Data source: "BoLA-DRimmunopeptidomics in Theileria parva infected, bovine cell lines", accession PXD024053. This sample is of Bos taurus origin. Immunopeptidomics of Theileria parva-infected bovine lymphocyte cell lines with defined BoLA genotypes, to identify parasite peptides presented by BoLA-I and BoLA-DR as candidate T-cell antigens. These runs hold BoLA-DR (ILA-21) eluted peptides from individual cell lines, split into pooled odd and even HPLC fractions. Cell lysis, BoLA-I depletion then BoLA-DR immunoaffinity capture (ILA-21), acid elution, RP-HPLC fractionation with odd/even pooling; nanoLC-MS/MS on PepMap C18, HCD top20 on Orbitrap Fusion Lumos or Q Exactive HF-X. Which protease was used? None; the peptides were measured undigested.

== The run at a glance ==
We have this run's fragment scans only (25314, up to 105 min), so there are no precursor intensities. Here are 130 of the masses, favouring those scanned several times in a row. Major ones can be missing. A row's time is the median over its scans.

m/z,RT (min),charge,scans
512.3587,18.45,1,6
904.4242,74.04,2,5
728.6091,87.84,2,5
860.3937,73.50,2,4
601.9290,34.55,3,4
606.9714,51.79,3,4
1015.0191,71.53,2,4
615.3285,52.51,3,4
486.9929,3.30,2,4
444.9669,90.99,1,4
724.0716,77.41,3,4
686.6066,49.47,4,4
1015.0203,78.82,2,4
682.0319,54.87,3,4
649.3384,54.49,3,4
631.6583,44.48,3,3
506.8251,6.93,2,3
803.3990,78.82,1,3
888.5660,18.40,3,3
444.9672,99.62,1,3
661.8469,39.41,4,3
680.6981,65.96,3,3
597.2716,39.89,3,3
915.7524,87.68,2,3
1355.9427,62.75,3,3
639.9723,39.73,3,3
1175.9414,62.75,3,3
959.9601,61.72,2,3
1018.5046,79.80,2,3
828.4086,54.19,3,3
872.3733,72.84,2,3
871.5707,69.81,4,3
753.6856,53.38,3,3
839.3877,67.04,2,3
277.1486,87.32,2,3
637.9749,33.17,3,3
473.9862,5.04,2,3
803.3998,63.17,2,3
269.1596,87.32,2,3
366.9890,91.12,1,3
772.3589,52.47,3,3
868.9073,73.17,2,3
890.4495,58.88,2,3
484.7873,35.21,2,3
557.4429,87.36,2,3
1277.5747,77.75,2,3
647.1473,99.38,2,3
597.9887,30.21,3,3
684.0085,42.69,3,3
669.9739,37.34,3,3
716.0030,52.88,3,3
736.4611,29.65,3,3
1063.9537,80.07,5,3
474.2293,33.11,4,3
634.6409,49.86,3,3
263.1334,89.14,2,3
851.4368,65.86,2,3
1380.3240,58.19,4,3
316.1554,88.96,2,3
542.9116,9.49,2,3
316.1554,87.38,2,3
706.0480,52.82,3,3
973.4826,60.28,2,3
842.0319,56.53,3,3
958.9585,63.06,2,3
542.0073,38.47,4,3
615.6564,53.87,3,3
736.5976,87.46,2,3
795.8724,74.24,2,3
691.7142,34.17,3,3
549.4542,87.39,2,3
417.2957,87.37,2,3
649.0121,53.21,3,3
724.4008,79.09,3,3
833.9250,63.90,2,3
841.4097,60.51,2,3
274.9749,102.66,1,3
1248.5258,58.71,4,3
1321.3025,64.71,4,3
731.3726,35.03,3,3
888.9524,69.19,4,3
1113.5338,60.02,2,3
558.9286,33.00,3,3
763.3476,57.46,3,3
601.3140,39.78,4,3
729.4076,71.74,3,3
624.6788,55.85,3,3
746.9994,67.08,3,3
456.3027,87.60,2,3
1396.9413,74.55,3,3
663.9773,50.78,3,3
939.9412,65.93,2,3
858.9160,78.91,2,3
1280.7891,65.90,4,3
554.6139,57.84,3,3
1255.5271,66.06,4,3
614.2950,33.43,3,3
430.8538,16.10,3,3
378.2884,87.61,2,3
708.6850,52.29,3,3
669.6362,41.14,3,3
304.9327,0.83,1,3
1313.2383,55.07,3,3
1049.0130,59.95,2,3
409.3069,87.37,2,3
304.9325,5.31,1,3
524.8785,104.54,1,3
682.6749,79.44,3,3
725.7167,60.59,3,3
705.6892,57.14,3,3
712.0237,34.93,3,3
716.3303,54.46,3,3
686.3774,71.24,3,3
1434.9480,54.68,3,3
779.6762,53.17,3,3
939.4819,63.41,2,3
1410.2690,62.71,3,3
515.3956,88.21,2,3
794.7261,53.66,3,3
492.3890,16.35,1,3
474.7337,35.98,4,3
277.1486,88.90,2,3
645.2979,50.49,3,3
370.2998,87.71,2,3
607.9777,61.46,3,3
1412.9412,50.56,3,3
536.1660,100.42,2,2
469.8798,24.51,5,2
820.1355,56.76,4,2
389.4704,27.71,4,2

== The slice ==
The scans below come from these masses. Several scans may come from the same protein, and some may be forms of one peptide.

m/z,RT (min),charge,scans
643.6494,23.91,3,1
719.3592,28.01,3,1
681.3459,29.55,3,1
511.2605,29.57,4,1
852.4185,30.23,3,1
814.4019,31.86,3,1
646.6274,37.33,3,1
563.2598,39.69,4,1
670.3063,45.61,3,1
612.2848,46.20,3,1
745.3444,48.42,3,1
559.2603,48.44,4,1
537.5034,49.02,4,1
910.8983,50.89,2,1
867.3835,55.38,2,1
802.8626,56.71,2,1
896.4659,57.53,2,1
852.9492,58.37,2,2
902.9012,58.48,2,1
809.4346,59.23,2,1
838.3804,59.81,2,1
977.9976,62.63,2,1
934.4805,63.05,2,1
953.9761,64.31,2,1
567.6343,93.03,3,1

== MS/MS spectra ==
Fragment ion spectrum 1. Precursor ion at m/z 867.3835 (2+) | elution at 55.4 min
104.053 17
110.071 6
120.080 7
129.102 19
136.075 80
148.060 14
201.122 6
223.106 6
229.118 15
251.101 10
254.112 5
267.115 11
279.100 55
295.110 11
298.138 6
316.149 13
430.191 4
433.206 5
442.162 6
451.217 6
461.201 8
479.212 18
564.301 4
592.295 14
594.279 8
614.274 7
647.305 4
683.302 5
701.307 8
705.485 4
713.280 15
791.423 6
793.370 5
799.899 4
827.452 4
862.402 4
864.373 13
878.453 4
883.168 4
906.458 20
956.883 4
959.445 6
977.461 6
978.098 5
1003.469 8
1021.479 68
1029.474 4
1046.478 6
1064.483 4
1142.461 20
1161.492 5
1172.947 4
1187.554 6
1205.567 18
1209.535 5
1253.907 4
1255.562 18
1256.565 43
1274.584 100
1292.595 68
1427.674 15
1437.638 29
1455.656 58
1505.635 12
Candidate sequences:
#1 IDSYIKADDPSSYME: 99%
Protein: Clathrin heavy chain 1 (CLTC, P49951)
Peak identities:
* 1274.58 = b12-H2O
* 136.08 = imm(Y)
* 1021.48 = b9
* 1292.60 = b12
* 1455.66 = b13
* 279.10 = y2
* 1437.64 = b13-H2O
* 1142.46 = y10
* 906.46 = b8
* 1205.57 = b11
* 479.21 = b4
* 104.05 = imm(M)
* 229.12 = b2
* 713.28 = y6
* 148.06 = y1
* 592.30 = b5
* 316.15 = b3
* 1505.64 = y13
* 295.11 = internal-YM
* 267.12 = internal-YM-CO
* 251.10 = internal-SY
* 594.28 = b11-H2O++
* 1003.47 = b9-H2O
* 461.20 = b4-H2O
* 791.42 = b7
* 201.12 = a2
* 298.14 = b3-H2O
* 451.22 = a4
* 223.11 = internal-SY-CO
* 1187.55 = b11-H2O
* 442.16 = y3
* 564.30 = a5
* 430.19 = internal-KADD
* 878.45 = a8

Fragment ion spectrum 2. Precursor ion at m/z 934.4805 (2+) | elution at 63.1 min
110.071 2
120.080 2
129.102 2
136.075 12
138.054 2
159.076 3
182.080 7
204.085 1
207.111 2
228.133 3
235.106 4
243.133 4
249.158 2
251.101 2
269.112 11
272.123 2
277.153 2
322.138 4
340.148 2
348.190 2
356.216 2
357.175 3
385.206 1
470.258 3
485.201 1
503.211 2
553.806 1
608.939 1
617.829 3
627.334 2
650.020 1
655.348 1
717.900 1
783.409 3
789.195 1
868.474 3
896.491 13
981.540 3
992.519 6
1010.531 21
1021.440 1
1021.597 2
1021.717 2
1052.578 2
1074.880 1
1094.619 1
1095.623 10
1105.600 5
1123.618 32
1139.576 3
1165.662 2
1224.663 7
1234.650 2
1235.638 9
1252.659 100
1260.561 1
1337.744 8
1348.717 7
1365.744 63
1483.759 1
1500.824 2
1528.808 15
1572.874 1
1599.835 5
Candidate sequences:
#1 EAAINRQINLELYASY: 99%
Protein: Ferritin heavy chain (FTH1, O46414) (or a close relative)
Peak identities:
* 1252.66 = b11
* 1365.74 = b12
* 1123.62 = b10
* 1010.53 = b9
* 1528.81 = b13
* 896.49 = b8
* 136.08 = imm(Y)
* 269.11 = y2
* 1095.62 = a10
* 1235.64 = b11-NH3
* 1337.74 = a12
* 1224.66 = a11
* 1348.72 = b12-NH3
* 182.08 = y1
* 992.52 = b9-H2O
* 1599.84 = b14
* 1105.60 = b10-H2O
* 322.14 = y3-H2O
* 235.11 = internal-YA
* 243.13 = internal-LE
* 470.26 = internal-INLE
* 228.13 = internal-IN
* 617.83 = b11-H2O++
* 357.18 = internal-NLE
* 783.41 = b7
* 159.08 = internal-AS
* 340.15 = y3
* 272.12 = b3
* 251.10 = y2-H2O
* 503.21 = y4
* 348.19 = internal-LYA
* 249.16 = internal-LY-CO
* 277.15 = internal-LY
* 1234.65 = b11-H2O
* 356.22 = internal-LEL
* 207.11 = internal-YA-CO
* 655.35 = b6
* 385.21 = b4
* 485.20 = y4-H2O
* 1483.76 = y12

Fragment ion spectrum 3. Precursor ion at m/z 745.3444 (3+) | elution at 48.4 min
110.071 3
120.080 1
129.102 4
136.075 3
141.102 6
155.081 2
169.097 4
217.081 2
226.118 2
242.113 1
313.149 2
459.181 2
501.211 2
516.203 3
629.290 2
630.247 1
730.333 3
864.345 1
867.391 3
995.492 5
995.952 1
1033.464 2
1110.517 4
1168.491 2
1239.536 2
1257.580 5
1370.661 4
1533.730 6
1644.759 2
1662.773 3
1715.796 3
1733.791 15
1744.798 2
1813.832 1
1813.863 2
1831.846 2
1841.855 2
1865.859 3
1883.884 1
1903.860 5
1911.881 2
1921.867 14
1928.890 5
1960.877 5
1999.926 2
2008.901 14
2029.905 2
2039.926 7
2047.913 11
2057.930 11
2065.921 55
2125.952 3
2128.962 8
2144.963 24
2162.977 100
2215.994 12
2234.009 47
Candidate sequences:
#1 APGSGMAEYLFDKHTLGHSES: 99%
Protein: Ferritin heavy chain (FTH1, O46414)
Peak identities:
* 2162.98 = y20
* 2065.92 = y19
* 2234.01 = p
* 2144.96 = y20-H2O
* 1921.87 = y17
* 2008.90 = y18
* 2047.91 = y19-H2O
* 2128.96 = b20
* 141.10 = a2
* 1533.73 = y13
* 1903.86 = y17-H2O
* 995.49 = y9
* 1257.58 = y11
* 169.10 = b2
* 1370.66 = y12
* 1110.52 = y10
* 730.33 = y7
* 1662.77 = y14
* 516.20 = y5
* 867.39 = y8
* 1715.80 = y15-H2O
* 136.08 = imm(Y)
* 110.07 = imm(H)
* 217.08 = y2-H2O
* 629.29 = y6
* 1999.93 = b19
* 1239.54 = b12
* 226.12 = b3
* 155.08 = internal-PG
* 1644.76 = y14-H2O
* 459.18 = y4
* 313.15 = b4
* 1033.46 = y19++
* 501.21 = b6
* 864.35 = b9
* 120.08 = imm(F)
* 995.95 = y18-H2O++
* 242.11 = internal-PGS

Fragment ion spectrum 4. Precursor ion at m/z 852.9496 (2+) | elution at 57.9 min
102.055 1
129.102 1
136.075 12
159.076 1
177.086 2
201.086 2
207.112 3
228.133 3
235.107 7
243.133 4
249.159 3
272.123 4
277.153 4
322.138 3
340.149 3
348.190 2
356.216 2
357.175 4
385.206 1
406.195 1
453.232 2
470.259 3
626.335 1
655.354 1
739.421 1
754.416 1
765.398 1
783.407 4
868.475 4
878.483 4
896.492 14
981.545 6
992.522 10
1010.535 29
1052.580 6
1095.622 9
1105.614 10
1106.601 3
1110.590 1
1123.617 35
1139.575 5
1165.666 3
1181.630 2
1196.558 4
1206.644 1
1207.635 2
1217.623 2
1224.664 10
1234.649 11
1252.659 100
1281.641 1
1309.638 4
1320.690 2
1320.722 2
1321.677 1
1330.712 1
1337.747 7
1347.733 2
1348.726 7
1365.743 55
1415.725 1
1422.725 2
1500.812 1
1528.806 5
Compared with scan 2, the neutral mass is about 163.06 Da lighter. The peaks in common include scan 2's b6, b7, b8, b9, b10, b11, b12 and b13. Shifted by that mass: that scan's y3 to 177.09 (y2 here), y4 to 340.15 (y3 here), y12 to 1320.69 (y11 here).
Candidate sequences:
#1 EAAINRQINLELYAS: 99%
Protein: Ferritin heavy chain (FTH1, O46414) (or a close relative)
Peak identities:
* 1252.66 = b11
* 1365.74 = b12
* 1123.62 = b10
* 1010.54 = b9
* 896.49 = b8
* 136.08 = imm(Y)
* 1234.65 = b11-H2O
* 1224.66 = a11
* 1105.61 = b10-H2O
* 992.52 = b9-H2O
* 1095.62 = a10
* 235.11 = internal-YA
* 1337.75 = a12
* 1348.73 = b12-NH3
* 1528.81 = b13
* 357.18 = internal-NLE
* 277.15 = internal-LY
* 878.48 = b8-H2O
* 783.41 = b7
* 243.13 = internal-LE
* 272.12 = b3
* 340.15 = y3
* 228.13 = internal-IN
* 322.14 = y3-H2O
* 207.11 = internal-YA-CO
* 249.16 = internal-LY-CO
* 470.26 = internal-INLE
* 1106.60 = b10-NH3
* 1347.73 = b12-H2O
* 1320.69 = y11
* 177.09 = y2
* 348.19 = internal-LYA
* 356.22 = internal-LEL
* 201.09 = b2
* 453.23 = y4
* 765.40 = b7-H2O
* 655.35 = b6
* 406.20 = internal-ELY
* 1500.81 = a13
* 159.08 = y2-H2O
* 385.21 = b4
* 102.06 = a1
* 1206.64 = y10

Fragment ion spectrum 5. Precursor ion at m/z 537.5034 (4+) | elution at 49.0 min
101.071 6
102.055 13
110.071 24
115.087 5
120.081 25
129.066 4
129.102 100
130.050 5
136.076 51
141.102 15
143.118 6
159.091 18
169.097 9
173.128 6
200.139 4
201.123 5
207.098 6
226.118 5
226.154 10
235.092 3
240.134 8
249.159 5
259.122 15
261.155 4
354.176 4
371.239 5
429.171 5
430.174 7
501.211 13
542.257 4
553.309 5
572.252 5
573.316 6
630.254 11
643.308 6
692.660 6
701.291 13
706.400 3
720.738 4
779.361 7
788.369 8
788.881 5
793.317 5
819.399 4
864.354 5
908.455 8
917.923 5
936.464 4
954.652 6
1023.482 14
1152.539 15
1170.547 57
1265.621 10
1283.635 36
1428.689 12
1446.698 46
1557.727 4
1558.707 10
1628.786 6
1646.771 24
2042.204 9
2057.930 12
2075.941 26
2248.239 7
Relative to scan 3, this peptide measures about 87.03 Da lighter. The peaks in common include that scan's b2, b3, b6 and b9. Moved by the same mass: scan 3's y5 to 429.17 (y4 here), y6 to 542.26 (y5 here), y7 to 643.31 (y6 here), y9 to 908.46 (y8 here), y10 to 1023.48 (y9 here).
Candidate sequences:
#1 APGSGMAEYLFDKHTLGHSE: 99%
Protein: Ferritin heavy chain (FTH1, O46414)
Peak identities:
* 1170.55 = y10
* 136.08 = imm(Y)
* 1446.70 = y12
* 1283.64 = y11
* 2075.94 = y19
* 120.08 = imm(F)
* 110.07 = imm(H)
* 1646.77 = y14
* 141.10 = a2
* 1152.54 = y10-H2O
* 1023.48 = y9
* 701.29 = b8
* 102.06 = imm(E)
* 501.21 = b6
* 2057.93 = y19-H2O
* 1428.69 = y12-H2O
* 1265.62 = y11-H2O
* 1558.71 = y13-NH3
* 169.10 = b2
* 908.46 = y8
* 788.37 = y13++
* 430.17 = internal-PGSGM
* 779.36 = y13-H2O++
* 643.31 = y6
* 692.66 = y19+++
* 917.92 = y16++
* 429.17 = y4
* 226.12 = b3
* 572.25 = b7
* 130.05 = y1-H2O
* 864.35 = b9
* 1557.73 = y13-H2O
* 542.26 = y5
* 235.09 = y2

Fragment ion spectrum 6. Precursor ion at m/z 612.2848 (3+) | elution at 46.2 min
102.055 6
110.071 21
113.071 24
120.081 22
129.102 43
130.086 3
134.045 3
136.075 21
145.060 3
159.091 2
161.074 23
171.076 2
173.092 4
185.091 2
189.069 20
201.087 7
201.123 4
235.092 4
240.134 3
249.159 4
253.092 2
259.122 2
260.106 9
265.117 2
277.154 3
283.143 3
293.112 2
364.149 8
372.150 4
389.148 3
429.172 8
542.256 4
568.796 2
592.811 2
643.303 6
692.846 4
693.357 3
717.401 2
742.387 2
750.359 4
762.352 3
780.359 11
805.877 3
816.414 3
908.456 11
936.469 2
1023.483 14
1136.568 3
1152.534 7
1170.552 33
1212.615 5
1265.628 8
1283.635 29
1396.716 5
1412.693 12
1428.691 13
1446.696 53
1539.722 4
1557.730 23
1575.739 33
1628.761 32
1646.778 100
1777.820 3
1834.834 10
Against scan 5, this peptide measures about 312.15 Da lighter. Shared peaks include scan 5's y5, y6, y8, y9, y10, y11, y12 and y14. Shifted by that mass: scan 5's b7 to 260.11 (b3 here), b8 to 389.15 (b4 here).
Candidate sequences:
#1 GMAEYLFDKHTLGHSE: 99%
Protein: Ferritin heavy chain (FTH1, O46414)
Peak identities:
* 1646.78 = y14
* 1446.70 = y12
* 1170.55 = y10
* 1575.74 = y13
* 1628.76 = y14-H2O
* 1283.64 = y11
* 1557.73 = y13-H2O
* 161.07 = a2
* 120.08 = imm(F)
* 136.08 = imm(Y)
* 110.07 = imm(H)
* 189.07 = b2
* 1023.48 = y9
* 1428.69 = y12-H2O
* 908.46 = y8
* 780.36 = y7
* 1834.83 = p
* 260.11 = b3
* 364.15 = internal-AEY
* 1265.63 = y11-H2O
* 429.17 = y4
* 1152.53 = y10-H2O
* 201.09 = internal-AE
* 643.30 = y6
* 102.06 = imm(E)
* 542.26 = y5
* 235.09 = y2
* 249.16 = internal-YL-CO
* 173.09 = internal-AE-CO
* 372.15 = y3
* 1777.82 = y15
* 277.15 = internal-YL
* 762.35 = y7-H2O
* 389.15 = b4
* 265.12 = internal-EY-CO
* 293.11 = internal-EY

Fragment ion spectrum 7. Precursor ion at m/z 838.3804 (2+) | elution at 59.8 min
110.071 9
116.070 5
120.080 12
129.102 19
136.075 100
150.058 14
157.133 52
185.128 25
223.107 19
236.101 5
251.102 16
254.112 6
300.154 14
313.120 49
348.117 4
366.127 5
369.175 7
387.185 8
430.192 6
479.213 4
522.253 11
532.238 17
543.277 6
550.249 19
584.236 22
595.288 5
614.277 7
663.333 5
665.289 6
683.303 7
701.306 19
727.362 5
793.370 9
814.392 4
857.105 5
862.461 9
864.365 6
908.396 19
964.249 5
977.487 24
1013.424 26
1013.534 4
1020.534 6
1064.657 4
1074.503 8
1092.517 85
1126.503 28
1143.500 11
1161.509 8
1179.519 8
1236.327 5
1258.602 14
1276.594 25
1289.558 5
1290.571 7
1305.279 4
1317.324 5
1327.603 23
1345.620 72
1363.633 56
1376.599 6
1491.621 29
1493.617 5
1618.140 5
Candidate sequences:
#1 AIDSYIKADDPSSYM: 99%
Protein: Clathrin heavy chain 1 (CLTC, P49951)
Peak identities:
* 136.08 = imm(Y)
* 1092.52 = b10
* 1345.62 = b13-H2O
* 1363.63 = b13
* 157.13 = a2
* 313.12 = y2
* 1491.62 = y13
* 1126.50 = y10
* 1013.42 = y9
* 1276.59 = b12
* 185.13 = b2
* 977.49 = b9
* 584.24 = y5
* 550.25 = b5
* 223.11 = internal-SY-CO
* 532.24 = b5-H2O
* 251.10 = internal-SY
* 150.06 = y1
* 300.15 = b3
* 522.25 = a5
* 862.46 = b8
* 1074.50 = b10-H2O
* 387.19 = b4
* 1290.57 = y11 isotope
* 369.18 = b4-H2O
* 430.19 = internal-KADD
* 1376.60 = y12
* 366.13 = internal-DSY
* 663.33 = b6
* 1289.56 = y11
* 595.29 = b11++
* 348.12 = internal-DSY-H2O
* 479.21 = internal-IDSY

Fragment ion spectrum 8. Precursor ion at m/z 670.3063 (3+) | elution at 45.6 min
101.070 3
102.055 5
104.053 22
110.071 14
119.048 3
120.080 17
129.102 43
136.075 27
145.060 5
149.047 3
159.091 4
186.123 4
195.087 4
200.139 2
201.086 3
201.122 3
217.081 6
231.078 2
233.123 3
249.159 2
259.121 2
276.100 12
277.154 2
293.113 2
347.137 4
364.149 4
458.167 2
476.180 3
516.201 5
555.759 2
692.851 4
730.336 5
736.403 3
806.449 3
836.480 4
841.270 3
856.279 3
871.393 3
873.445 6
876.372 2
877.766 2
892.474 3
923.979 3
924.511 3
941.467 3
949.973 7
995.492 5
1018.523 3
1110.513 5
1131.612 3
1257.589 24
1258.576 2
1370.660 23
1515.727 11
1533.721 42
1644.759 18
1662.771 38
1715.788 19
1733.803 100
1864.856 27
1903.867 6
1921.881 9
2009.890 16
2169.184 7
Against scan 3, this peptide measures about 225.11 Da lighter. Recurring here: that scan's y7, y9, y10, y11, y12, y13, y14 and y17. Shifted by that mass: that scan's b6 to 276.10 (b3 here), b20 to 1903.87 (b17 here).
Candidate sequences:
#1 SGMAEYLFDKHTLGHSES: 99%
Protein: Ferritin heavy chain (FTH1, O46414)
Peak identities:
* 1733.80 = y15
* 1533.72 = y13
* 1662.77 = y14
* 136.08 = imm(Y)
* 1864.86 = y16
* 1257.59 = y11
* 1370.66 = y12
* 104.05 = imm(M)
* 1715.79 = y15-H2O
* 1644.76 = y14-H2O
* 120.08 = imm(F)
* 110.07 = imm(H)
* 276.10 = b3
* 1515.73 = y13-H2O
* 1921.88 = y17
* 1903.87 = b17
* 217.08 = y2-H2O
* 1110.51 = y10
* 516.20 = y5
* 145.06 = b2
* 102.06 = imm(E)
* 995.49 = y9
* 730.34 = y7
* 364.15 = internal-AEY
* 195.09 = internal-GH
* 347.14 = b4
* 201.09 = internal-AE
* 476.18 = b5
* 555.76 = y10++
* 458.17 = b5-H2O
* 277.15 = internal-YL
* 249.16 = internal-YL-CO
* 293.11 = internal-EY

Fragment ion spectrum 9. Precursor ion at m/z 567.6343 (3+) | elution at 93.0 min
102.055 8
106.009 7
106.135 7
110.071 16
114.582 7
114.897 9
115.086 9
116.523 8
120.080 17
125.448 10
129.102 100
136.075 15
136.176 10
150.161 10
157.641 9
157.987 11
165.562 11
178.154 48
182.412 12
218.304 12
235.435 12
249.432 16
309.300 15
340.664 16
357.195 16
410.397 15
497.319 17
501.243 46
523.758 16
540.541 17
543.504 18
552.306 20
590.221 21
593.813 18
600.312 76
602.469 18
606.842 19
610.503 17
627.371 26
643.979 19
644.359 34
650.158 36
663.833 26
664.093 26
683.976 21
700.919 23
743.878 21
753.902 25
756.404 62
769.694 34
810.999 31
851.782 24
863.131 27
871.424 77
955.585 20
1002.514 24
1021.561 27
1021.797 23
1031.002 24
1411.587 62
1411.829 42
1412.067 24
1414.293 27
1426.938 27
Candidate sequences:
#1 KDSVTISVDGVVYYR: 90%
Protein: Stomatin (STOM, A0AAA9RSI1)
Peak identities:
* 871.42 = y7
* 600.31 = y4
* 756.40 = y6
* 501.24 = y3
* 644.36 = b6
* 1002.51 = b10
* 357.20 = b7-H2O++
* 136.08 = imm(Y)

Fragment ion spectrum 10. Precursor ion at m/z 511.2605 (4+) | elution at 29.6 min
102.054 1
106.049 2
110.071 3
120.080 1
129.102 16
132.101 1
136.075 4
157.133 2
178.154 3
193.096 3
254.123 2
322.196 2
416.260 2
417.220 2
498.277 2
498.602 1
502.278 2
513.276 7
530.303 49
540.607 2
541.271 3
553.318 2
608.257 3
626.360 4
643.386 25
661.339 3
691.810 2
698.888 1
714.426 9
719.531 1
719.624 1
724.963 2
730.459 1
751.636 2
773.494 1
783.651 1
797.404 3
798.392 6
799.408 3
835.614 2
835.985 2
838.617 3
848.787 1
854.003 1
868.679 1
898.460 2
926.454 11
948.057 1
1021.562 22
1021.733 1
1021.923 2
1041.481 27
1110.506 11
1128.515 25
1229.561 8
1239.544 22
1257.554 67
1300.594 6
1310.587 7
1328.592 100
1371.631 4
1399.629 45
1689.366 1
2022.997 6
Candidate sequences:
#1 VRQNYHQDSEAAINRQI: 98%
Protein: Ferritin heavy chain (FTH1, O46414)
Peak identities:
* 1328.59 = b11
* 1257.55 = b10
* 530.30 = y4
* 1399.63 = b12
* 1041.48 = b8
* 643.39 = y5
* 1128.52 = b9
* 1239.54 = b10-H2O
* 926.45 = b7
* 1110.51 = b9-H2O
* 714.43 = y6
* 1229.56 = a10
* 1310.59 = b11-H2O
* 513.28 = y4-NH3
* 1300.59 = a11
* 798.39 = b6
* 1371.63 = a12
* 136.08 = imm(Y)
* 626.36 = y5-NH3
* 661.34 = b5
* 110.07 = imm(H)
* 322.20 = y5++
* 416.26 = y3
* 898.46 = a7
* 691.81 = b12-NH3++
* 498.28 = b4
* 132.10 = y1
* 120.08 = b2-NH3++
* 102.05 = imm(E)

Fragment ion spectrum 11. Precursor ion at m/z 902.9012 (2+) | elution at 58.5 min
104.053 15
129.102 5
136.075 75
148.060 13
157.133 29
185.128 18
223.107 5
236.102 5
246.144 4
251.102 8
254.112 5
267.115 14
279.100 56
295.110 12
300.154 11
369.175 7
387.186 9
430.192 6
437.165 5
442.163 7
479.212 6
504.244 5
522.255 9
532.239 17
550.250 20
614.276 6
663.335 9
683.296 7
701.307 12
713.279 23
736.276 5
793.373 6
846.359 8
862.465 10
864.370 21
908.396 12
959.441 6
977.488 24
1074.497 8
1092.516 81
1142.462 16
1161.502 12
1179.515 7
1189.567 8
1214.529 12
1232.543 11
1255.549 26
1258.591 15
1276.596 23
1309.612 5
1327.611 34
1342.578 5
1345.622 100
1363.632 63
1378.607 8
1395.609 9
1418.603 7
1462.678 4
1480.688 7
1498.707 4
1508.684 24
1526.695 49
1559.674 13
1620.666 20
Against scan 1, the neutral mass is about 71.04 Da heavier. Shared peaks include scan 1's y1, y2, y3, y6 and y10. Moved by the same mass: that scan's b2 to 300.15 (b3 here), b3 to 387.19 (b4 here), b4 to 550.25 (b5 here), b5 to 663.34 (b6 here), b7 to 862.47 (b8 here).
Candidate sequences:
#1 AIDSYIKADDPSSYME: 99%
Protein: Clathrin heavy chain 1 (CLTC, P49951)
Peak identities:
* 1345.62 = b13-H2O
* 1092.52 = b10
* 136.08 = imm(Y)
* 1363.63 = b13
* 279.10 = y2
* 1526.70 = b14
* 157.13 = a2
* 1255.55 = y11
* 1508.68 = b14-H2O
* 977.49 = b9
* 713.28 = y6
* 1276.60 = b12
* 550.25 = b5
* 1620.67 = y14
* 185.13 = b2
* 532.24 = b5-H2O
* 1142.46 = y10
* 104.05 = imm(M)
* 1258.59 = b12-H2O
* 267.12 = internal-YM-CO
* 148.06 = y1
* 295.11 = internal-YM
* 300.15 = b3
* 862.47 = b8
* 387.19 = b4
* 522.26 = a5
* 663.34 = b6
* 251.10 = internal-SY
* 1189.57 = b11
* 1074.50 = b10-H2O
* 442.16 = y3
* 1418.60 = y12
* 369.18 = b4-H2O
* 430.19 = internal-KADD
* 479.21 = internal-IDSY
* 223.11 = internal-SY-CO
* 1498.71 = a14

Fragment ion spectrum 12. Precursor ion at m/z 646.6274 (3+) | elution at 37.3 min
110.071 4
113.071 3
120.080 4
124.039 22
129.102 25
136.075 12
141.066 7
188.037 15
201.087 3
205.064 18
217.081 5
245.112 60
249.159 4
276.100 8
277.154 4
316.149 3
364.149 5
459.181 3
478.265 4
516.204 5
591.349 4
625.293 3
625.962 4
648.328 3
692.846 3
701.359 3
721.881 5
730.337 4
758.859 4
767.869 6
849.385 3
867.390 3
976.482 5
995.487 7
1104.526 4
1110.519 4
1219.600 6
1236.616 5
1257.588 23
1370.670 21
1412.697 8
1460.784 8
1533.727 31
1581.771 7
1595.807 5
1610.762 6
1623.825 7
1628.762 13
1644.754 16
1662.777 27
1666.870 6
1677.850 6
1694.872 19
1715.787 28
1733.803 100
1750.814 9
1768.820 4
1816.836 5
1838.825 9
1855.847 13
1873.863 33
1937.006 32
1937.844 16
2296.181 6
Compared with scan 8, the neutral mass is about 71.04 Da lighter. The peaks in common include scan 8's y7, y9, y10, y11, y12, y13, y14 and y15. Shifted by that mass: scan 8's b3 to 205.06 (b2 here), b4 to 276.10 (b3 here).
Candidate sequences:
#1 GM[+15.9949]AEYLFDKHTLGHSES: 99%
Protein: Ferritin heavy chain (FTH1, O46414)
Peak identities:
* 1733.80 = y15
* 1533.73 = y13
* 1715.79 = y15-H2O
* 1662.78 = y14
* 1257.59 = y11
* 1370.67 = y12
* 205.06 = b2
* 1644.75 = y14-H2O
* 136.08 = imm(Y)
* 276.10 = b3
* 995.49 = y9
* 141.07 = b2-CH4SO
* 217.08 = y2-H2O
* 516.20 = y5
* 1816.84 = y16-CH4SO
* 364.15 = internal-AEY
* 758.86 = y13-NH3++
* 1110.52 = y10
* 110.07 = imm(H)
* 249.16 = internal-YL-CO
* 730.34 = y7
* 1768.82 = b16-CH4SO
* 277.15 = internal-YL
* 120.08 = imm(F)
* 849.39 = y8-H2O
* 459.18 = y4
* 625.29 = p-CH4SO+++
* 867.39 = y8
* 201.09 = internal-AE

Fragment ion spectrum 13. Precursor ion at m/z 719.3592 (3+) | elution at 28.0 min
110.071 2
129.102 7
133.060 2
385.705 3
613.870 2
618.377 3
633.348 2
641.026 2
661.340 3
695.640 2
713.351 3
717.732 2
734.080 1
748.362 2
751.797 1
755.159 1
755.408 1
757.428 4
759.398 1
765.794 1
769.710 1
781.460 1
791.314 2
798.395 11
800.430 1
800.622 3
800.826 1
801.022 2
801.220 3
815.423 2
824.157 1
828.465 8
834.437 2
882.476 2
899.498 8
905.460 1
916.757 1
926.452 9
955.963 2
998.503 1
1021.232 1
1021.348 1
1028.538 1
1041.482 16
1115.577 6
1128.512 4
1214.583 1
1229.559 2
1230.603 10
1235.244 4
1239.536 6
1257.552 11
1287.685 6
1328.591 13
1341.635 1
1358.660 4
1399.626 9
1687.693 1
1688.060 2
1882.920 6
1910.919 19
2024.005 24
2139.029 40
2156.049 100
Against scan 10, this peptide measures about 114.04 Da heavier. Shared peaks include that scan's b5, b6, b7, b8, b9, b10, b11 and b12. Shifted by that mass: that scan's y5 to 757.43 (y6 here), y6 to 828.47 (y7 here).
Candidate sequences:
#1 VRQNYHQDSEAAINRQIN: 99%
Protein: Ferritin heavy chain (FTH1, O46414)
Peak identities:
* 2156.05 = p
* 2024.01 = b17
* 1910.92 = b16
* 1041.48 = b8
* 1328.59 = b11
* 1257.55 = b10
* 798.40 = b6
* 1230.60 = y11
* 926.45 = b7
* 1399.63 = b12
* 899.50 = y8
* 828.47 = y7
* 1239.54 = b10-H2O
* 1882.92 = a16
* 1115.58 = y10
* 1128.51 = b9
* 757.43 = y6
* 1358.66 = y12
* 661.34 = b5
* 713.35 = p-H2O+++
* 110.07 = imm(H)
* 1229.56 = a10
* 633.35 = a5
* 748.36 = y13++
* 133.06 = y1
* 955.96 = b16++
* 882.48 = y8-NH3
* 1028.54 = y9
* 1341.64 = y12-NH3

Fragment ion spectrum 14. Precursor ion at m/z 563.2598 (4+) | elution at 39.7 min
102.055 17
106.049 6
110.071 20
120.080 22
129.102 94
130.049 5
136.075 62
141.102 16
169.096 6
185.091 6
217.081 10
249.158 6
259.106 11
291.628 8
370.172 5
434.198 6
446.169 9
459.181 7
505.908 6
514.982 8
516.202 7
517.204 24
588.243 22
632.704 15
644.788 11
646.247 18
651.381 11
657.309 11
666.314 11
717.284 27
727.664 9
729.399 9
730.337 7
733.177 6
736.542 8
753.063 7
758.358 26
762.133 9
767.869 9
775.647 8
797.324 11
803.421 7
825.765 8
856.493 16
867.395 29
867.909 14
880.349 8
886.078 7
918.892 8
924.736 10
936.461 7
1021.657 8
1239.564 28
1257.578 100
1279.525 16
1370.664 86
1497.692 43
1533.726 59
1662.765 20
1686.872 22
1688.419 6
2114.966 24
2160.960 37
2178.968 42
Against scan 3, this peptide measures about 16.00 Da heavier. Recurring here: that scan's y4, y5, y7, y8, y11, y12, y13 and y14. Moved by the same mass: that scan's b6 to 517.20, b9 to 880.35, y20 to 2178.97.
Candidate sequences:
#1 APGSGM[+15.9949]AEYLFDKHTLGHSES: 99%
Protein: Ferritin heavy chain (FTH1, O46414)
Peak identities:
* 1257.58 = y11
* 1370.66 = y12
* 136.08 = imm(Y)
* 1533.73 = y13
* 2178.97 = y20
* 2160.96 = y20-H2O
* 867.40 = y8
* 1239.56 = y11-H2O
* 717.28 = b8
* 758.36 = y13-H2O++
* 517.20 = b6
* 2114.97 = y20-CH4SO
* 588.24 = b7
* 120.08 = imm(F)
* 1662.77 = y14
* 110.07 = imm(H)
* 102.06 = imm(E)
* 141.10 = a2
* 867.91 = b16++
* 217.08 = y2-H2O
* 446.17 = internal-PGSGM[+15.9949]
* 880.35 = b9
* 516.20 = y5
* 459.18 = y4
* 730.34 = y7
* 106.05 = y1
* 169.10 = b2
* 434.20 = y8++
* 370.17 = b5

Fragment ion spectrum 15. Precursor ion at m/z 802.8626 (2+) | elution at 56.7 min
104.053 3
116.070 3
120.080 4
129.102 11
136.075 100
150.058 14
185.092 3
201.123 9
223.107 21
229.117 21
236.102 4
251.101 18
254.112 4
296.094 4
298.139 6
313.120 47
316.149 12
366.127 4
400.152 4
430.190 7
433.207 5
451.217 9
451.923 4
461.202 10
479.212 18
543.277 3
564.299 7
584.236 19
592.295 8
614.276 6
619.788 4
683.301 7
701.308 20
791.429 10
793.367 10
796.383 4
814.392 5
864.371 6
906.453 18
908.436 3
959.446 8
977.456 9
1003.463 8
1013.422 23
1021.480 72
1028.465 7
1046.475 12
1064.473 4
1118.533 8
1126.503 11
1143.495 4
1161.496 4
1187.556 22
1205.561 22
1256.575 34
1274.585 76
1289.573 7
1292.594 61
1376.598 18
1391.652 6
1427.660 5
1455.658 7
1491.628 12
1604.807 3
Against scan 7, the neutral mass is about 71.04 Da lighter. Recurring here: that scan's y1, y2, y5, y9, y10, y11, y12 and y13. Shifted by that mass: that scan's b3 to 229.12 (b2 here), b4 to 316.15 (b3 here), b5 to 479.21 (b4 here), b6 to 592.30 (b5 here), b8 to 791.43 (b7 here).
Candidate sequences:
#1 IDSYIKADDPSSYM: 99%
Protein: Clathrin heavy chain 1 (CLTC, P49951)
Peak identities:
* 136.08 = imm(Y)
* 1274.59 = b12-H2O
* 1021.48 = b9
* 1292.59 = b12
* 313.12 = y2
* 1013.42 = y9
* 1205.56 = b11
* 1187.56 = b11-H2O
* 223.11 = internal-SY-CO
* 229.12 = b2
* 584.24 = y5
* 906.45 = b8
* 251.10 = internal-SY
* 479.21 = b4
* 1376.60 = y12
* 150.06 = y1
* 316.15 = b3
* 1491.63 = y13
* 1126.50 = y10
* 461.20 = b4-H2O
* 791.43 = b7
* 201.12 = a2
* 451.22 = a4
* 1003.46 = b9-H2O
* 592.30 = b5
* 1118.53 = b10
* 1455.66 = b13
* 1289.57 = y11
* 564.30 = a5
* 430.19 = internal-KADD
* 298.14 = b3-H2O
* 1427.66 = a13
* 366.13 = internal-DSY
* 400.15 = y3
* 104.05 = imm(M)
* 185.09 = internal-PS

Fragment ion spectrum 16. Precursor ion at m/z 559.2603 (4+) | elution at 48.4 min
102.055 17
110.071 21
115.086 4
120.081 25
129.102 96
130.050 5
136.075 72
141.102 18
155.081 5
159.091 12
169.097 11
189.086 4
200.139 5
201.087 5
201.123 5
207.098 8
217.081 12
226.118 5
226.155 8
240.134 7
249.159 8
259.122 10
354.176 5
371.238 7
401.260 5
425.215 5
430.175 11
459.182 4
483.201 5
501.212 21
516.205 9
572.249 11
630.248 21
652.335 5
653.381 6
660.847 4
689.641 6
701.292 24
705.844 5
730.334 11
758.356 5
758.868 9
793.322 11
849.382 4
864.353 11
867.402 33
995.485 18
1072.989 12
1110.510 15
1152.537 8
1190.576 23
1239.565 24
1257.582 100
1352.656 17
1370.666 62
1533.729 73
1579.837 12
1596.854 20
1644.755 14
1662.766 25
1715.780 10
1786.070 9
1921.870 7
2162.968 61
The same neutral mass as scan 3, at another charge and at about the same time. Shared peaks include that scan's y9, y10, y11, y12, y13, y14, y17 and y20.
Candidate sequences:
#1 APGSGMAEYLFDKHTLGHSES: 99%
Protein: Ferritin heavy chain (FTH1, O46414)
Peak identities:
* 1257.58 = y11
* 1533.73 = y13
* 136.08 = imm(Y)
* 1370.67 = y12
* 2162.97 = y20
* 867.40 = y8
* 1662.77 = y14
* 120.08 = imm(F)
* 1239.57 = y11-H2O
* 701.29 = b8
* 501.21 = b6
* 110.07 = imm(H)
* 141.10 = a2
* 995.49 = y9
* 1352.66 = y12-H2O
* 102.06 = imm(E)
* 1110.51 = y10
* 1644.76 = y14-H2O
* 1072.99 = y20-H2O++
* 217.08 = y2-H2O
* 169.10 = b2
* 572.25 = b7
* 730.33 = y7
* 430.18 = internal-PGSGM
* 864.35 = b9
* 1715.78 = y15-H2O
* 516.21 = y5
* 1921.87 = y17
* 758.36 = y13-H2O++
* 226.12 = b3
* 483.20 = b6-H2O
* 201.09 = internal-AE
* 155.08 = internal-PG
* 849.38 = y8-H2O
* 459.18 = y4

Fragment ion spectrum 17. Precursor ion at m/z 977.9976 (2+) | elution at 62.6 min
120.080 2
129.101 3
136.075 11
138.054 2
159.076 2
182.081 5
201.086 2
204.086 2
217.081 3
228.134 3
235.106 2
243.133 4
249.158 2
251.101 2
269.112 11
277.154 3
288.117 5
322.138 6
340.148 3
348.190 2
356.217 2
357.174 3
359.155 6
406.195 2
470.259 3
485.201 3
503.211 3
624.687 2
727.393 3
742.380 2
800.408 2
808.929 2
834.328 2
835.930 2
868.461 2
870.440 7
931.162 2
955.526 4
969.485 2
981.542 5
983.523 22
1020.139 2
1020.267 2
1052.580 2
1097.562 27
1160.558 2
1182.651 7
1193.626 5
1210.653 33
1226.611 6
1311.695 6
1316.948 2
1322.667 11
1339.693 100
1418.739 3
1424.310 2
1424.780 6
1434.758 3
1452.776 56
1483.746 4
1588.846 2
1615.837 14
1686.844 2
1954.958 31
Against scan 2, the neutral mass is about 87.03 Da heavier. Shared peaks include that scan's y1, y2, y3, y4 and y12. Shifted by that mass: that scan's b3 to 359.16 (b4 here), b6 to 742.38 (b7 here), b7 to 870.44 (b8 here), b8 to 983.52 (b9 here), b9 to 1097.56 (b10 here).
Candidate sequences:
#1 SEAAINRQINLELYASY: 99%
Protein: Ferritin heavy chain (FTH1, O46414) (or a close relative)
Peak identities:
* 1339.69 = b12
* 1452.78 = b13
* 1210.65 = b11
* 1097.56 = b10
* 983.52 = b9
* 1615.84 = b14
* 1322.67 = b12-NH3
* 136.08 = imm(Y)
* 269.11 = y2
* 1182.65 = a11
* 870.44 = b8
* 1311.70 = a12
* 359.16 = b4
* 322.14 = y3-H2O
* 1424.78 = a13
* 288.12 = b3
* 182.08 = y1
* 1193.63 = b11-NH3
* 243.13 = internal-LE
* 1483.75 = y12
* 955.53 = a9
* 1434.76 = b13-H2O
* 228.13 = internal-IN
* 470.26 = internal-INLE
* 277.15 = internal-LY
* 357.17 = internal-NLE
* 503.21 = y4
* 217.08 = b2
* 340.15 = y3
* 485.20 = y4-H2O
* 235.11 = internal-YA
* 159.08 = internal-AS
* 742.38 = b7
* 348.19 = internal-LYA
* 251.10 = y2-H2O
* 201.09 = internal-EA
* 356.22 = internal-LEL
* 406.20 = internal-ELY
* 249.16 = internal-LY-CO
* 969.49 = p-NH3++

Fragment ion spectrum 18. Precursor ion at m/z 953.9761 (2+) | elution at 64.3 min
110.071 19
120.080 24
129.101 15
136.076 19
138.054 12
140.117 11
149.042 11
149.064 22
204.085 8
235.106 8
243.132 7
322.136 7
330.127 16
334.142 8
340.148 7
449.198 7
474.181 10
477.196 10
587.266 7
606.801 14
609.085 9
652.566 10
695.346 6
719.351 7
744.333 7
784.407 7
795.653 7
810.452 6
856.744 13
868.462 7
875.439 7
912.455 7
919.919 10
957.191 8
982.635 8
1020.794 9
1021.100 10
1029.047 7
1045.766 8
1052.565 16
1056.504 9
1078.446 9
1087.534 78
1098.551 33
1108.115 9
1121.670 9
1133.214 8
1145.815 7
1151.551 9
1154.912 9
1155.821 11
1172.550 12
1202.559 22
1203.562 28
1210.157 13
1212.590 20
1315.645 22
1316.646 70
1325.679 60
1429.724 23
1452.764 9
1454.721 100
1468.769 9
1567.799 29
Relative to scan 4, the neutral mass is about 202.05 Da heavier. The peaks in common include scan 4's y3. Shifted by that mass: that scan's b3 to 474.18 (b5 here), b4 to 587.27 (b6 here), b8 to 1098.55 (b10 here), b9 to 1212.59 (b11 here), b10 to 1325.68 (b12 here).
Candidate sequences:
#1 DSEAAINRQINLELYAS: 90%
Protein: Ferritin heavy chain (FTH1, O46414) (or a close relative)
Peak identities:
* 1454.72 = b13
* 1325.68 = b12
* 1098.55 = b10
* 1567.80 = b14
* 1212.59 = b11
* 136.08 = imm(Y)
* 606.80 = b11++
* 474.18 = b5
* 719.35 = b13-NH3++
* 784.41 = b14++
* 587.27 = b6
* 322.14 = y3-H2O
* 340.15 = y3

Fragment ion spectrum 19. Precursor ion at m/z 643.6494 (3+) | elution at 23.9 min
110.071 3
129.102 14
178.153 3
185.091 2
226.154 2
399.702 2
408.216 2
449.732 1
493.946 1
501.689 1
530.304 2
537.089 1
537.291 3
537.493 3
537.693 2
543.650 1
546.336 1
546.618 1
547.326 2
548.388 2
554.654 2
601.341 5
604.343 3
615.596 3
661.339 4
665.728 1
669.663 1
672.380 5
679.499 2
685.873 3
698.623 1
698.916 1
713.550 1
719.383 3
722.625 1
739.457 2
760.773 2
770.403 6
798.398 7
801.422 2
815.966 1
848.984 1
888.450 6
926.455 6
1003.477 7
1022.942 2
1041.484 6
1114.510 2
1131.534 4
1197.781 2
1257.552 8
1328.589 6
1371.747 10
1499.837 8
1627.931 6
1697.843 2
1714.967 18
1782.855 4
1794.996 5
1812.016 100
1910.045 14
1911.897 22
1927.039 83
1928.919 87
Compared with scan 10, the neutral mass is about 113.09 Da lighter. The peaks in common include scan 10's b5, b6, b7, b8, b10 and b11. Moved by the same mass: that scan's y5 to 530.30 (y4 here), y6 to 601.34 (y5 here).
Candidate sequences:
#1 VRQNYHQDSEAAINRQ: 99%
Protein: Ferritin heavy chain (FTH1, O46414)
Peak identities:
* 1928.92 = p
* 1257.55 = b10
* 1003.48 = y9
* 798.40 = b6
* 1041.48 = b8
* 926.46 = b7
* 770.40 = a6
* 1328.59 = b11
* 888.45 = y8
* 672.38 = y6
* 601.34 = y5
* 1782.86 = b15
* 1131.53 = y10
* 661.34 = b5
* 110.07 = imm(H)
* 399.70 = b6++
* 801.42 = y7
* 1114.51 = y10-NH3
* 530.30 = y4

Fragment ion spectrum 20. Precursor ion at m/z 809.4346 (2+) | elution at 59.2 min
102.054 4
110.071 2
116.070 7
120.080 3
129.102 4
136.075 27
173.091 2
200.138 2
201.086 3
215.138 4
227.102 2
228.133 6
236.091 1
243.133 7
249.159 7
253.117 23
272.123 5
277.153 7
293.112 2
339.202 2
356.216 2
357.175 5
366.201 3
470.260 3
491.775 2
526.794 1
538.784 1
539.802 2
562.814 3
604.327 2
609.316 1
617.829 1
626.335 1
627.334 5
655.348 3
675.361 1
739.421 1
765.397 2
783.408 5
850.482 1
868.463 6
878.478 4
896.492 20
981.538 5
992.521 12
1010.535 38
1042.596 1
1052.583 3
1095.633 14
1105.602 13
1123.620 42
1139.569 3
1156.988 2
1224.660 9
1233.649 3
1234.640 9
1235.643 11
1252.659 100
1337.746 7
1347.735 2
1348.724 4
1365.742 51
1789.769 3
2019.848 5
Against scan 4, this peptide measures about 87.03 Da lighter. Shared peaks include scan 4's b3, b6, b7, b8, b9, b10, b11 and b12. Moved by the same mass: scan 4's y3 to 253.12 (y2 here), y4 to 366.20 (y3 here), y11 to 1233.65 (y10 here).
Candidate sequences:
#1 EAAINRQINLELYA: 99%
Protein: Ferritin heavy chain (FTH1, O46414) (or a close relative)
Peak identities:
* 1252.66 = b11
* 1365.74 = b12
* 1123.62 = b10
* 1010.54 = b9
* 136.08 = imm(Y)
* 253.12 = y2
* 896.49 = b8
* 1105.60 = b10-H2O
* 992.52 = b9-H2O
* 1235.64 = b11-NH3
* 1234.64 = b11-H2O
* 1224.66 = a11
* 249.16 = internal-LY-CO
* 1337.75 = a12
* 243.13 = internal-LE
* 277.15 = internal-LY
* 228.13 = internal-IN
* 357.18 = internal-NLE
* 783.41 = b7
* 272.12 = b3
* 102.05 = a1
* 878.48 = b8-H2O
* 215.14 = internal-LE-CO
* 1348.72 = b12-NH3
* 366.20 = y3
* 201.09 = b2
* 470.26 = internal-INLE
* 1233.65 = y10
* 655.35 = b6
* 200.14 = internal-IN-CO
* 356.22 = internal-LEL
* 1347.74 = b12-H2O
* 173.09 = a2
* 765.40 = b7-H2O
* 617.83 = b11-H2O++

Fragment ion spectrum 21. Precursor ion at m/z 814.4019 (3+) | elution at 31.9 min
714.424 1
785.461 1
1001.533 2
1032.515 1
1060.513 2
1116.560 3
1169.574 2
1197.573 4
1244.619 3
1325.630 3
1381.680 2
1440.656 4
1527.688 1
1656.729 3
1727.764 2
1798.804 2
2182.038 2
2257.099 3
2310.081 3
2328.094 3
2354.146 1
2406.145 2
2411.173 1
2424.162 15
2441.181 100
Compared with scan 10, the neutral mass is about 399.17 Da heavier. Shared peaks include that scan's y6. Shifted by that mass: that scan's b5 to 1060.51 (b9 here), b6 to 1197.57 (b10 here), b7 to 1325.63 (b11 here), b8 to 1440.66 (b12 here), b9 to 1527.69 (b13 here).
Candidate sequences:
#1 SPSQVRQNYHQDSEAAINRQI: 99%
Protein: Ferritin heavy chain (FTH1, O46414)
Peak identities:
* 2441.18 = p
* 1440.66 = b12
* 1197.57 = b10
* 1325.63 = b11
* 1116.56 = y10
* 2257.10 = y19
* 1244.62 = y11
* 2310.08 = b20
* 1656.73 = b14
* 1001.53 = y9
* 1060.51 = b9
* 1727.76 = b15
* 1798.80 = b16
* 1169.57 = a10
* 2182.04 = b19
* 1381.68 = y12
* 1527.69 = b13
* 785.46 = y7
* 2354.15 = y20
* 1032.52 = a9
* 714.42 = y6

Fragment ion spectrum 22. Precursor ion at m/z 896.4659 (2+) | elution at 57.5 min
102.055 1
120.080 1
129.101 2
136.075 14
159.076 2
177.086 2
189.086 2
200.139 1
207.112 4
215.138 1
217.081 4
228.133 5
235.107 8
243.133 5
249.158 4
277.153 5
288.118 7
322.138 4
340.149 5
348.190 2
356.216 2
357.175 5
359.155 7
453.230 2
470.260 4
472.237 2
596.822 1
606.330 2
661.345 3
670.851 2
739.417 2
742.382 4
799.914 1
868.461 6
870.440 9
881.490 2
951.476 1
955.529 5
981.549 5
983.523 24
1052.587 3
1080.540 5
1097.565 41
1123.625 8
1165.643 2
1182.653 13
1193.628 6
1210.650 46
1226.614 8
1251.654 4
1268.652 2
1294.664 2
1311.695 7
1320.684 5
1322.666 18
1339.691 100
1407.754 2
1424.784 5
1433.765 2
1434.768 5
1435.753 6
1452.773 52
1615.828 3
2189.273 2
Relative to scan 4, the neutral mass is about 87.03 Da heavier. Shared peaks include scan 4's y2, y3, y4 and y11. Moved by the same mass: that scan's b2 to 288.12 (b3 here), b3 to 359.16 (b4 here), b4 to 472.24 (b5 here), b6 to 742.38 (b7 here), b7 to 870.44 (b8 here).
Candidate sequences:
#1 SEAAINRQINLELYAS: 99%
Protein: Ferritin heavy chain (FTH1, O46414) (or a close relative)
Peak identities:
* 1339.69 = b12
* 1452.77 = b13
* 1210.65 = b11
* 1097.57 = b10
* 983.52 = b9
* 1322.67 = b12-NH3
* 136.08 = imm(Y)
* 1182.65 = a11
* 870.44 = b8
* 235.11 = internal-YA
* 1311.70 = a12
* 359.16 = b4
* 288.12 = b3
* 1193.63 = b11-NH3
* 1435.75 = b13-NH3
* 955.53 = a9
* 228.13 = internal-IN
* 277.15 = internal-LY
* 1080.54 = b10-NH3
* 243.13 = internal-LE
* 1320.68 = y11
* 1434.77 = b13-H2O
* 357.18 = internal-NLE
* 340.15 = y3
* 1424.78 = a13
* 217.08 = b2
* 249.16 = internal-LY-CO
* 207.11 = internal-YA-CO
* 470.26 = internal-INLE
* 322.14 = y3-H2O
* 742.38 = b7
* 661.35 = b12-H2O++
* 1615.83 = b14
* 177.09 = y2
* 453.23 = y4
* 472.24 = b5
* 348.19 = internal-LYA
* 356.22 = internal-LEL
* 189.09 = a2
* 1433.77 = y12
* 159.08 = y2-H2O
* 200.14 = internal-IN-CO
* 102.06 = imm(E)
* 799.91 = b14-NH3++
* 596.82 = b11-H2O++
* 215.14 = internal-LE-CO

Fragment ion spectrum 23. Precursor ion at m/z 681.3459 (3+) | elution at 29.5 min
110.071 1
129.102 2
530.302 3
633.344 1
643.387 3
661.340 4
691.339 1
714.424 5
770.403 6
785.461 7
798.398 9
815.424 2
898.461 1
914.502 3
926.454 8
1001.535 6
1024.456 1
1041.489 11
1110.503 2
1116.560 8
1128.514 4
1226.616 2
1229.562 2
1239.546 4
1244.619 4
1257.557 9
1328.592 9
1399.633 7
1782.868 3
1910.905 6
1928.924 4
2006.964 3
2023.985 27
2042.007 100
The same neutral mass as scan 10, at another charge and at about the same time. The peaks in common include that scan's b8, b9, b10, b11, b12, y4, y5 and y6.
Candidate sequences:
#1 VRQNYHQDSEAAINRQI: 99%
Protein: Ferritin heavy chain (FTH1, O46414)
Peak identities:
* 2042.01 = p
* 1041.49 = b8
* 798.40 = b6
* 1257.56 = b10
* 1328.59 = b11
* 1116.56 = y10
* 926.45 = b7
* 1399.63 = b12
* 785.46 = y7
* 1910.91 = b16
* 770.40 = a6
* 1001.54 = y9
* 714.42 = y6
* 1244.62 = y11
* 1239.55 = b10-H2O
* 1128.51 = b9
* 661.34 = b5
* 643.39 = y5
* 914.50 = y8
* 1782.87 = b15
* 530.30 = y4
* 1110.50 = b9-H2O
* 1229.56 = a10
* 1226.62 = y11-H2O
* 110.07 = imm(H)
* 633.34 = a5
* 898.46 = a7
* 691.34 = y12++
* 1024.46 = b8-NH3

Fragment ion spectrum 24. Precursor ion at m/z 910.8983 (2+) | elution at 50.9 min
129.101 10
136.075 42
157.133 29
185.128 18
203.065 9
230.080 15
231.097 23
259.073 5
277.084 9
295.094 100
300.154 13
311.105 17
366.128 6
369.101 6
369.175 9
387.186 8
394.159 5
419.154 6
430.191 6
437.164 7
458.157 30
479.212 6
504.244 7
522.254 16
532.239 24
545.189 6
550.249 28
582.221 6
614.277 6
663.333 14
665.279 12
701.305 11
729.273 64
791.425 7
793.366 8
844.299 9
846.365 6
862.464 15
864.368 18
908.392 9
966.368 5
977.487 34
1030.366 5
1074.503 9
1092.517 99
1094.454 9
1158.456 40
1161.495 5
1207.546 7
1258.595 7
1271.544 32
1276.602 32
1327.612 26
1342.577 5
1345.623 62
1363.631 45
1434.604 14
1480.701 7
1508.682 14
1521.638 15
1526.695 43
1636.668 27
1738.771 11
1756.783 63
Relative to scan 11, this peptide measures about 15.99 Da heavier. The peaks in common include scan 11's b5, b6, b8, b9, b10, b12, b13 and b14. Shifted by that mass: scan 11's y2 to 295.09, y3 to 458.16, y6 to 729.27, y10 to 1158.46, y11 to 1271.54.
Candidate sequences:
#1 AIDSYIKADDPSSYM[+15.9949]E: 99%
Protein: Clathrin heavy chain 1 (CLTC, P49951)
Peak identities:
* 295.09 = y2
* 1092.52 = b10
* 729.27 = y6
* 1345.62 = b13-H2O
* 1363.63 = b13
* 1526.70 = b14
* 136.08 = imm(Y)
* 1158.46 = y10
* 977.49 = b9
* 1276.60 = b12
* 1271.54 = y11
* 458.16 = y3
* 157.13 = a2
* 550.25 = b5
* 1636.67 = y14
* 532.24 = b5-H2O
* 231.10 = y2-CH4SO
* 185.13 = b2
* 311.11 = internal-YM[+15.9949]
* 522.25 = a5
* 1521.64 = y13
* 862.46 = b8
* 663.33 = b6
* 1508.68 = b14-H2O
* 1434.60 = y12
* 300.15 = b3
* 665.28 = y6-CH4SO
* 1094.45 = y10-CH4SO
* 844.30 = y7
* 369.18 = b4-H2O
* 1074.50 = b10-H2O
* 203.07 = internal-DS
* 277.08 = y2-H2O
* 387.19 = b4
* 791.43 = b7
* 1207.55 = y11-CH4SO
* 1258.60 = b12-H2O
* 479.21 = internal-IDSY
* 545.19 = y4
* 366.13 = internal-DSY
* 430.19 = internal-KADD
* 582.22 = internal-PSSYM[+15.9949]
* 966.37 = y9-CH4SO
* 394.16 = y3-CH4SO
* 1030.37 = y9

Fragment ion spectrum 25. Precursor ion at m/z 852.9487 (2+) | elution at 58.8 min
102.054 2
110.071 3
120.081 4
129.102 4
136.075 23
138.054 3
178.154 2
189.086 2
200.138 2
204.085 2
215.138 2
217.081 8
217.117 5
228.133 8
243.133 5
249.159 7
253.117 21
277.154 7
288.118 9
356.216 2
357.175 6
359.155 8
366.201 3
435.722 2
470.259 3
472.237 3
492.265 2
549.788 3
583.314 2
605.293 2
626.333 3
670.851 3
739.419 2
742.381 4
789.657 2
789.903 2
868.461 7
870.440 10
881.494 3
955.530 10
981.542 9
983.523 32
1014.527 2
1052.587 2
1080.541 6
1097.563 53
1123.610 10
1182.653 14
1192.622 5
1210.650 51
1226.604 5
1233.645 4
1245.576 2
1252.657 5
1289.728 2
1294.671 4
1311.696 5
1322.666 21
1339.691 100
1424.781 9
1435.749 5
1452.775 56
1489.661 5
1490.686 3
Relative to scan 20, this peptide measures about 87.03 Da heavier. The peaks in common include that scan's y2, y3 and y10. Moved by the same mass: that scan's b2 to 288.12 (b3 here), b3 to 359.16 (b4 here), b6 to 742.38 (b7 here), b7 to 870.44 (b8 here), b8 to 983.52 (b9 here).
Candidate sequences:
#1 SEAAINRQINLELYA: 99%
Protein: Ferritin heavy chain (FTH1, O46414) (or a close relative)
Peak identities:
* 1339.69 = b12
* 1452.78 = b13
* 1097.56 = b10
* 1210.65 = b11
* 983.52 = b9
* 136.08 = imm(Y)
* 253.12 = y2
* 1322.67 = b12-NH3
* 1182.65 = a11
* 870.44 = b8
* 955.53 = a9
* 1424.78 = a13
* 288.12 = b3
* 359.16 = b4
* 217.08 = b2
* 228.13 = internal-IN
* 249.16 = internal-LY-CO
* 277.15 = internal-LY
* 1080.54 = b10-NH3
* 357.18 = internal-NLE
* 1311.70 = a12
* 1435.75 = b13-NH3
* 243.13 = internal-LE
* 1233.65 = y10
* 742.38 = b7
* 366.20 = y3
* 470.26 = internal-INLE
* 472.24 = b5
* 189.09 = a2
* 215.14 = internal-LE-CO
* 200.14 = internal-IN-CO
* 492.27 = b9++
* 356.22 = internal-LEL
* 435.72 = b8++
* 102.05 = imm(E)

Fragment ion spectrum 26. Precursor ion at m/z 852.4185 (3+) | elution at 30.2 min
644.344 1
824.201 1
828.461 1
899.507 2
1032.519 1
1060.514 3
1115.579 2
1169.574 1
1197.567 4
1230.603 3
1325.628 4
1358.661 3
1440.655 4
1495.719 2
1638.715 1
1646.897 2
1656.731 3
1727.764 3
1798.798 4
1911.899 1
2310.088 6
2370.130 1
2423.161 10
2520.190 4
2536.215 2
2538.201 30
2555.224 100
Relative to scan 21, the neutral mass is about 114.05 Da heavier. The peaks in common include scan 21's b9, b10, b11, b12, b14, b15, b16 and b20. Shifted by that mass: scan 21's y6 to 828.46 (y7 here), y7 to 899.51 (y8 here), y9 to 1115.58 (y10 here), y10 to 1230.60 (y11 here), y11 to 1358.66 (y12 here).
Candidate sequences:
#1 SPSQVRQNYHQDSEAAINRQIN: 90%
Protein: Ferritin heavy chain (FTH1, O46414)
Peak identities:
* 2555.22 = p
* 2423.16 = b21
* 2310.09 = b20
* 1440.66 = b12
* 1325.63 = b11
* 1197.57 = b10
* 1798.80 = b16
* 1727.76 = b15
* 1656.73 = b14
* 1230.60 = y11
* 1060.51 = b9
* 1358.66 = y12
* 1115.58 = y10
* 899.51 = y8
* 1495.72 = y13
* 1169.57 = a10
* 1638.72 = b14-H2O
* 828.46 = y7
* 1911.90 = b17
* 1032.52 = a9
* 644.34 = y5

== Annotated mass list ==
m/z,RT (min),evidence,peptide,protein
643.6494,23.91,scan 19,VRQNYHQDSEAAINRQ,FTH1
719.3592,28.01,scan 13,VRQNYHQDSEAAINRQIN,FTH1
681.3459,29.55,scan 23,VRQNYHQDSEAAINRQI,FTH1
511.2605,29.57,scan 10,VRQNYHQDSEAAINRQI,FTH1
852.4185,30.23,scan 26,SPSQVRQNYHQDSEAAINRQIN,FTH1
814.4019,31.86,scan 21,SPSQVRQNYHQDSEAAINRQI,FTH1
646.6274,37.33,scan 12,GM[+15.9949]AEYLFDKHTLGHSES,FTH1
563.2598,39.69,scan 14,APGSGM[+15.9949]AEYLFDKHTLGHSES,FTH1
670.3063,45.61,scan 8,SGMAEYLFDKHTLGHSES,FTH1
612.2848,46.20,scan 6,GMAEYLFDKHTLGHSE,FTH1
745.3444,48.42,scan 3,APGSGMAEYLFDKHTLGHSES,FTH1
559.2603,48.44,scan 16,APGSGMAEYLFDKHTLGHSES,FTH1
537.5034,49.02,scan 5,APGSGMAEYLFDKHTLGHSE,FTH1
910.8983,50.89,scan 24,AIDSYIKADDPSSYM[+15.9949]E,CLTC
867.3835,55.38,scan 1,IDSYIKADDPSSYME,CLTC
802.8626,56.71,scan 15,IDSYIKADDPSSYM,CLTC
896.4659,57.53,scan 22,SEAAINRQINLELYAS,FTH1 (or a close relative)
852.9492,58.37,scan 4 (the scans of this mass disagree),EAAINRQINLELYAS,FTH1 (or a close relative)
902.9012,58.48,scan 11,AIDSYIKADDPSSYME,CLTC
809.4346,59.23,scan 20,EAAINRQINLELYA,FTH1 (or a close relative)
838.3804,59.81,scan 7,AIDSYIKADDPSSYM,CLTC
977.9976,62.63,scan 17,SEAAINRQINLELYASY,FTH1 (or a close relative)
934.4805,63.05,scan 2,EAAINRQINLELYASY,FTH1 (or a close relative)
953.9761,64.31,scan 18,DSEAAINRQINLELYAS,FTH1 (or a close relative)
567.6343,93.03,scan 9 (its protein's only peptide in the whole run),KDSVTISVDGVVYYR,STOM (rests on one peptide)

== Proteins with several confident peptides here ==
- Scans 1, 7, 11, 15 and 24: 4 peptides of Clathrin heavy chain 1 (CLTC, P49951). These scans cover residues 1124-1139 of its 1675 residues.
- Scans 2, 3, 4, 5, 6, 8, 10, 12, 13, 14, 16, 17, 18, 19, 20, 21, 22, 23, 25 and 26: 17 peptides of Ferritin heavy chain (FTH1, O46414). These scans cover residues 5-33 and 161-181 of its 181 residues. 7 of the peptides could also come from a close relative.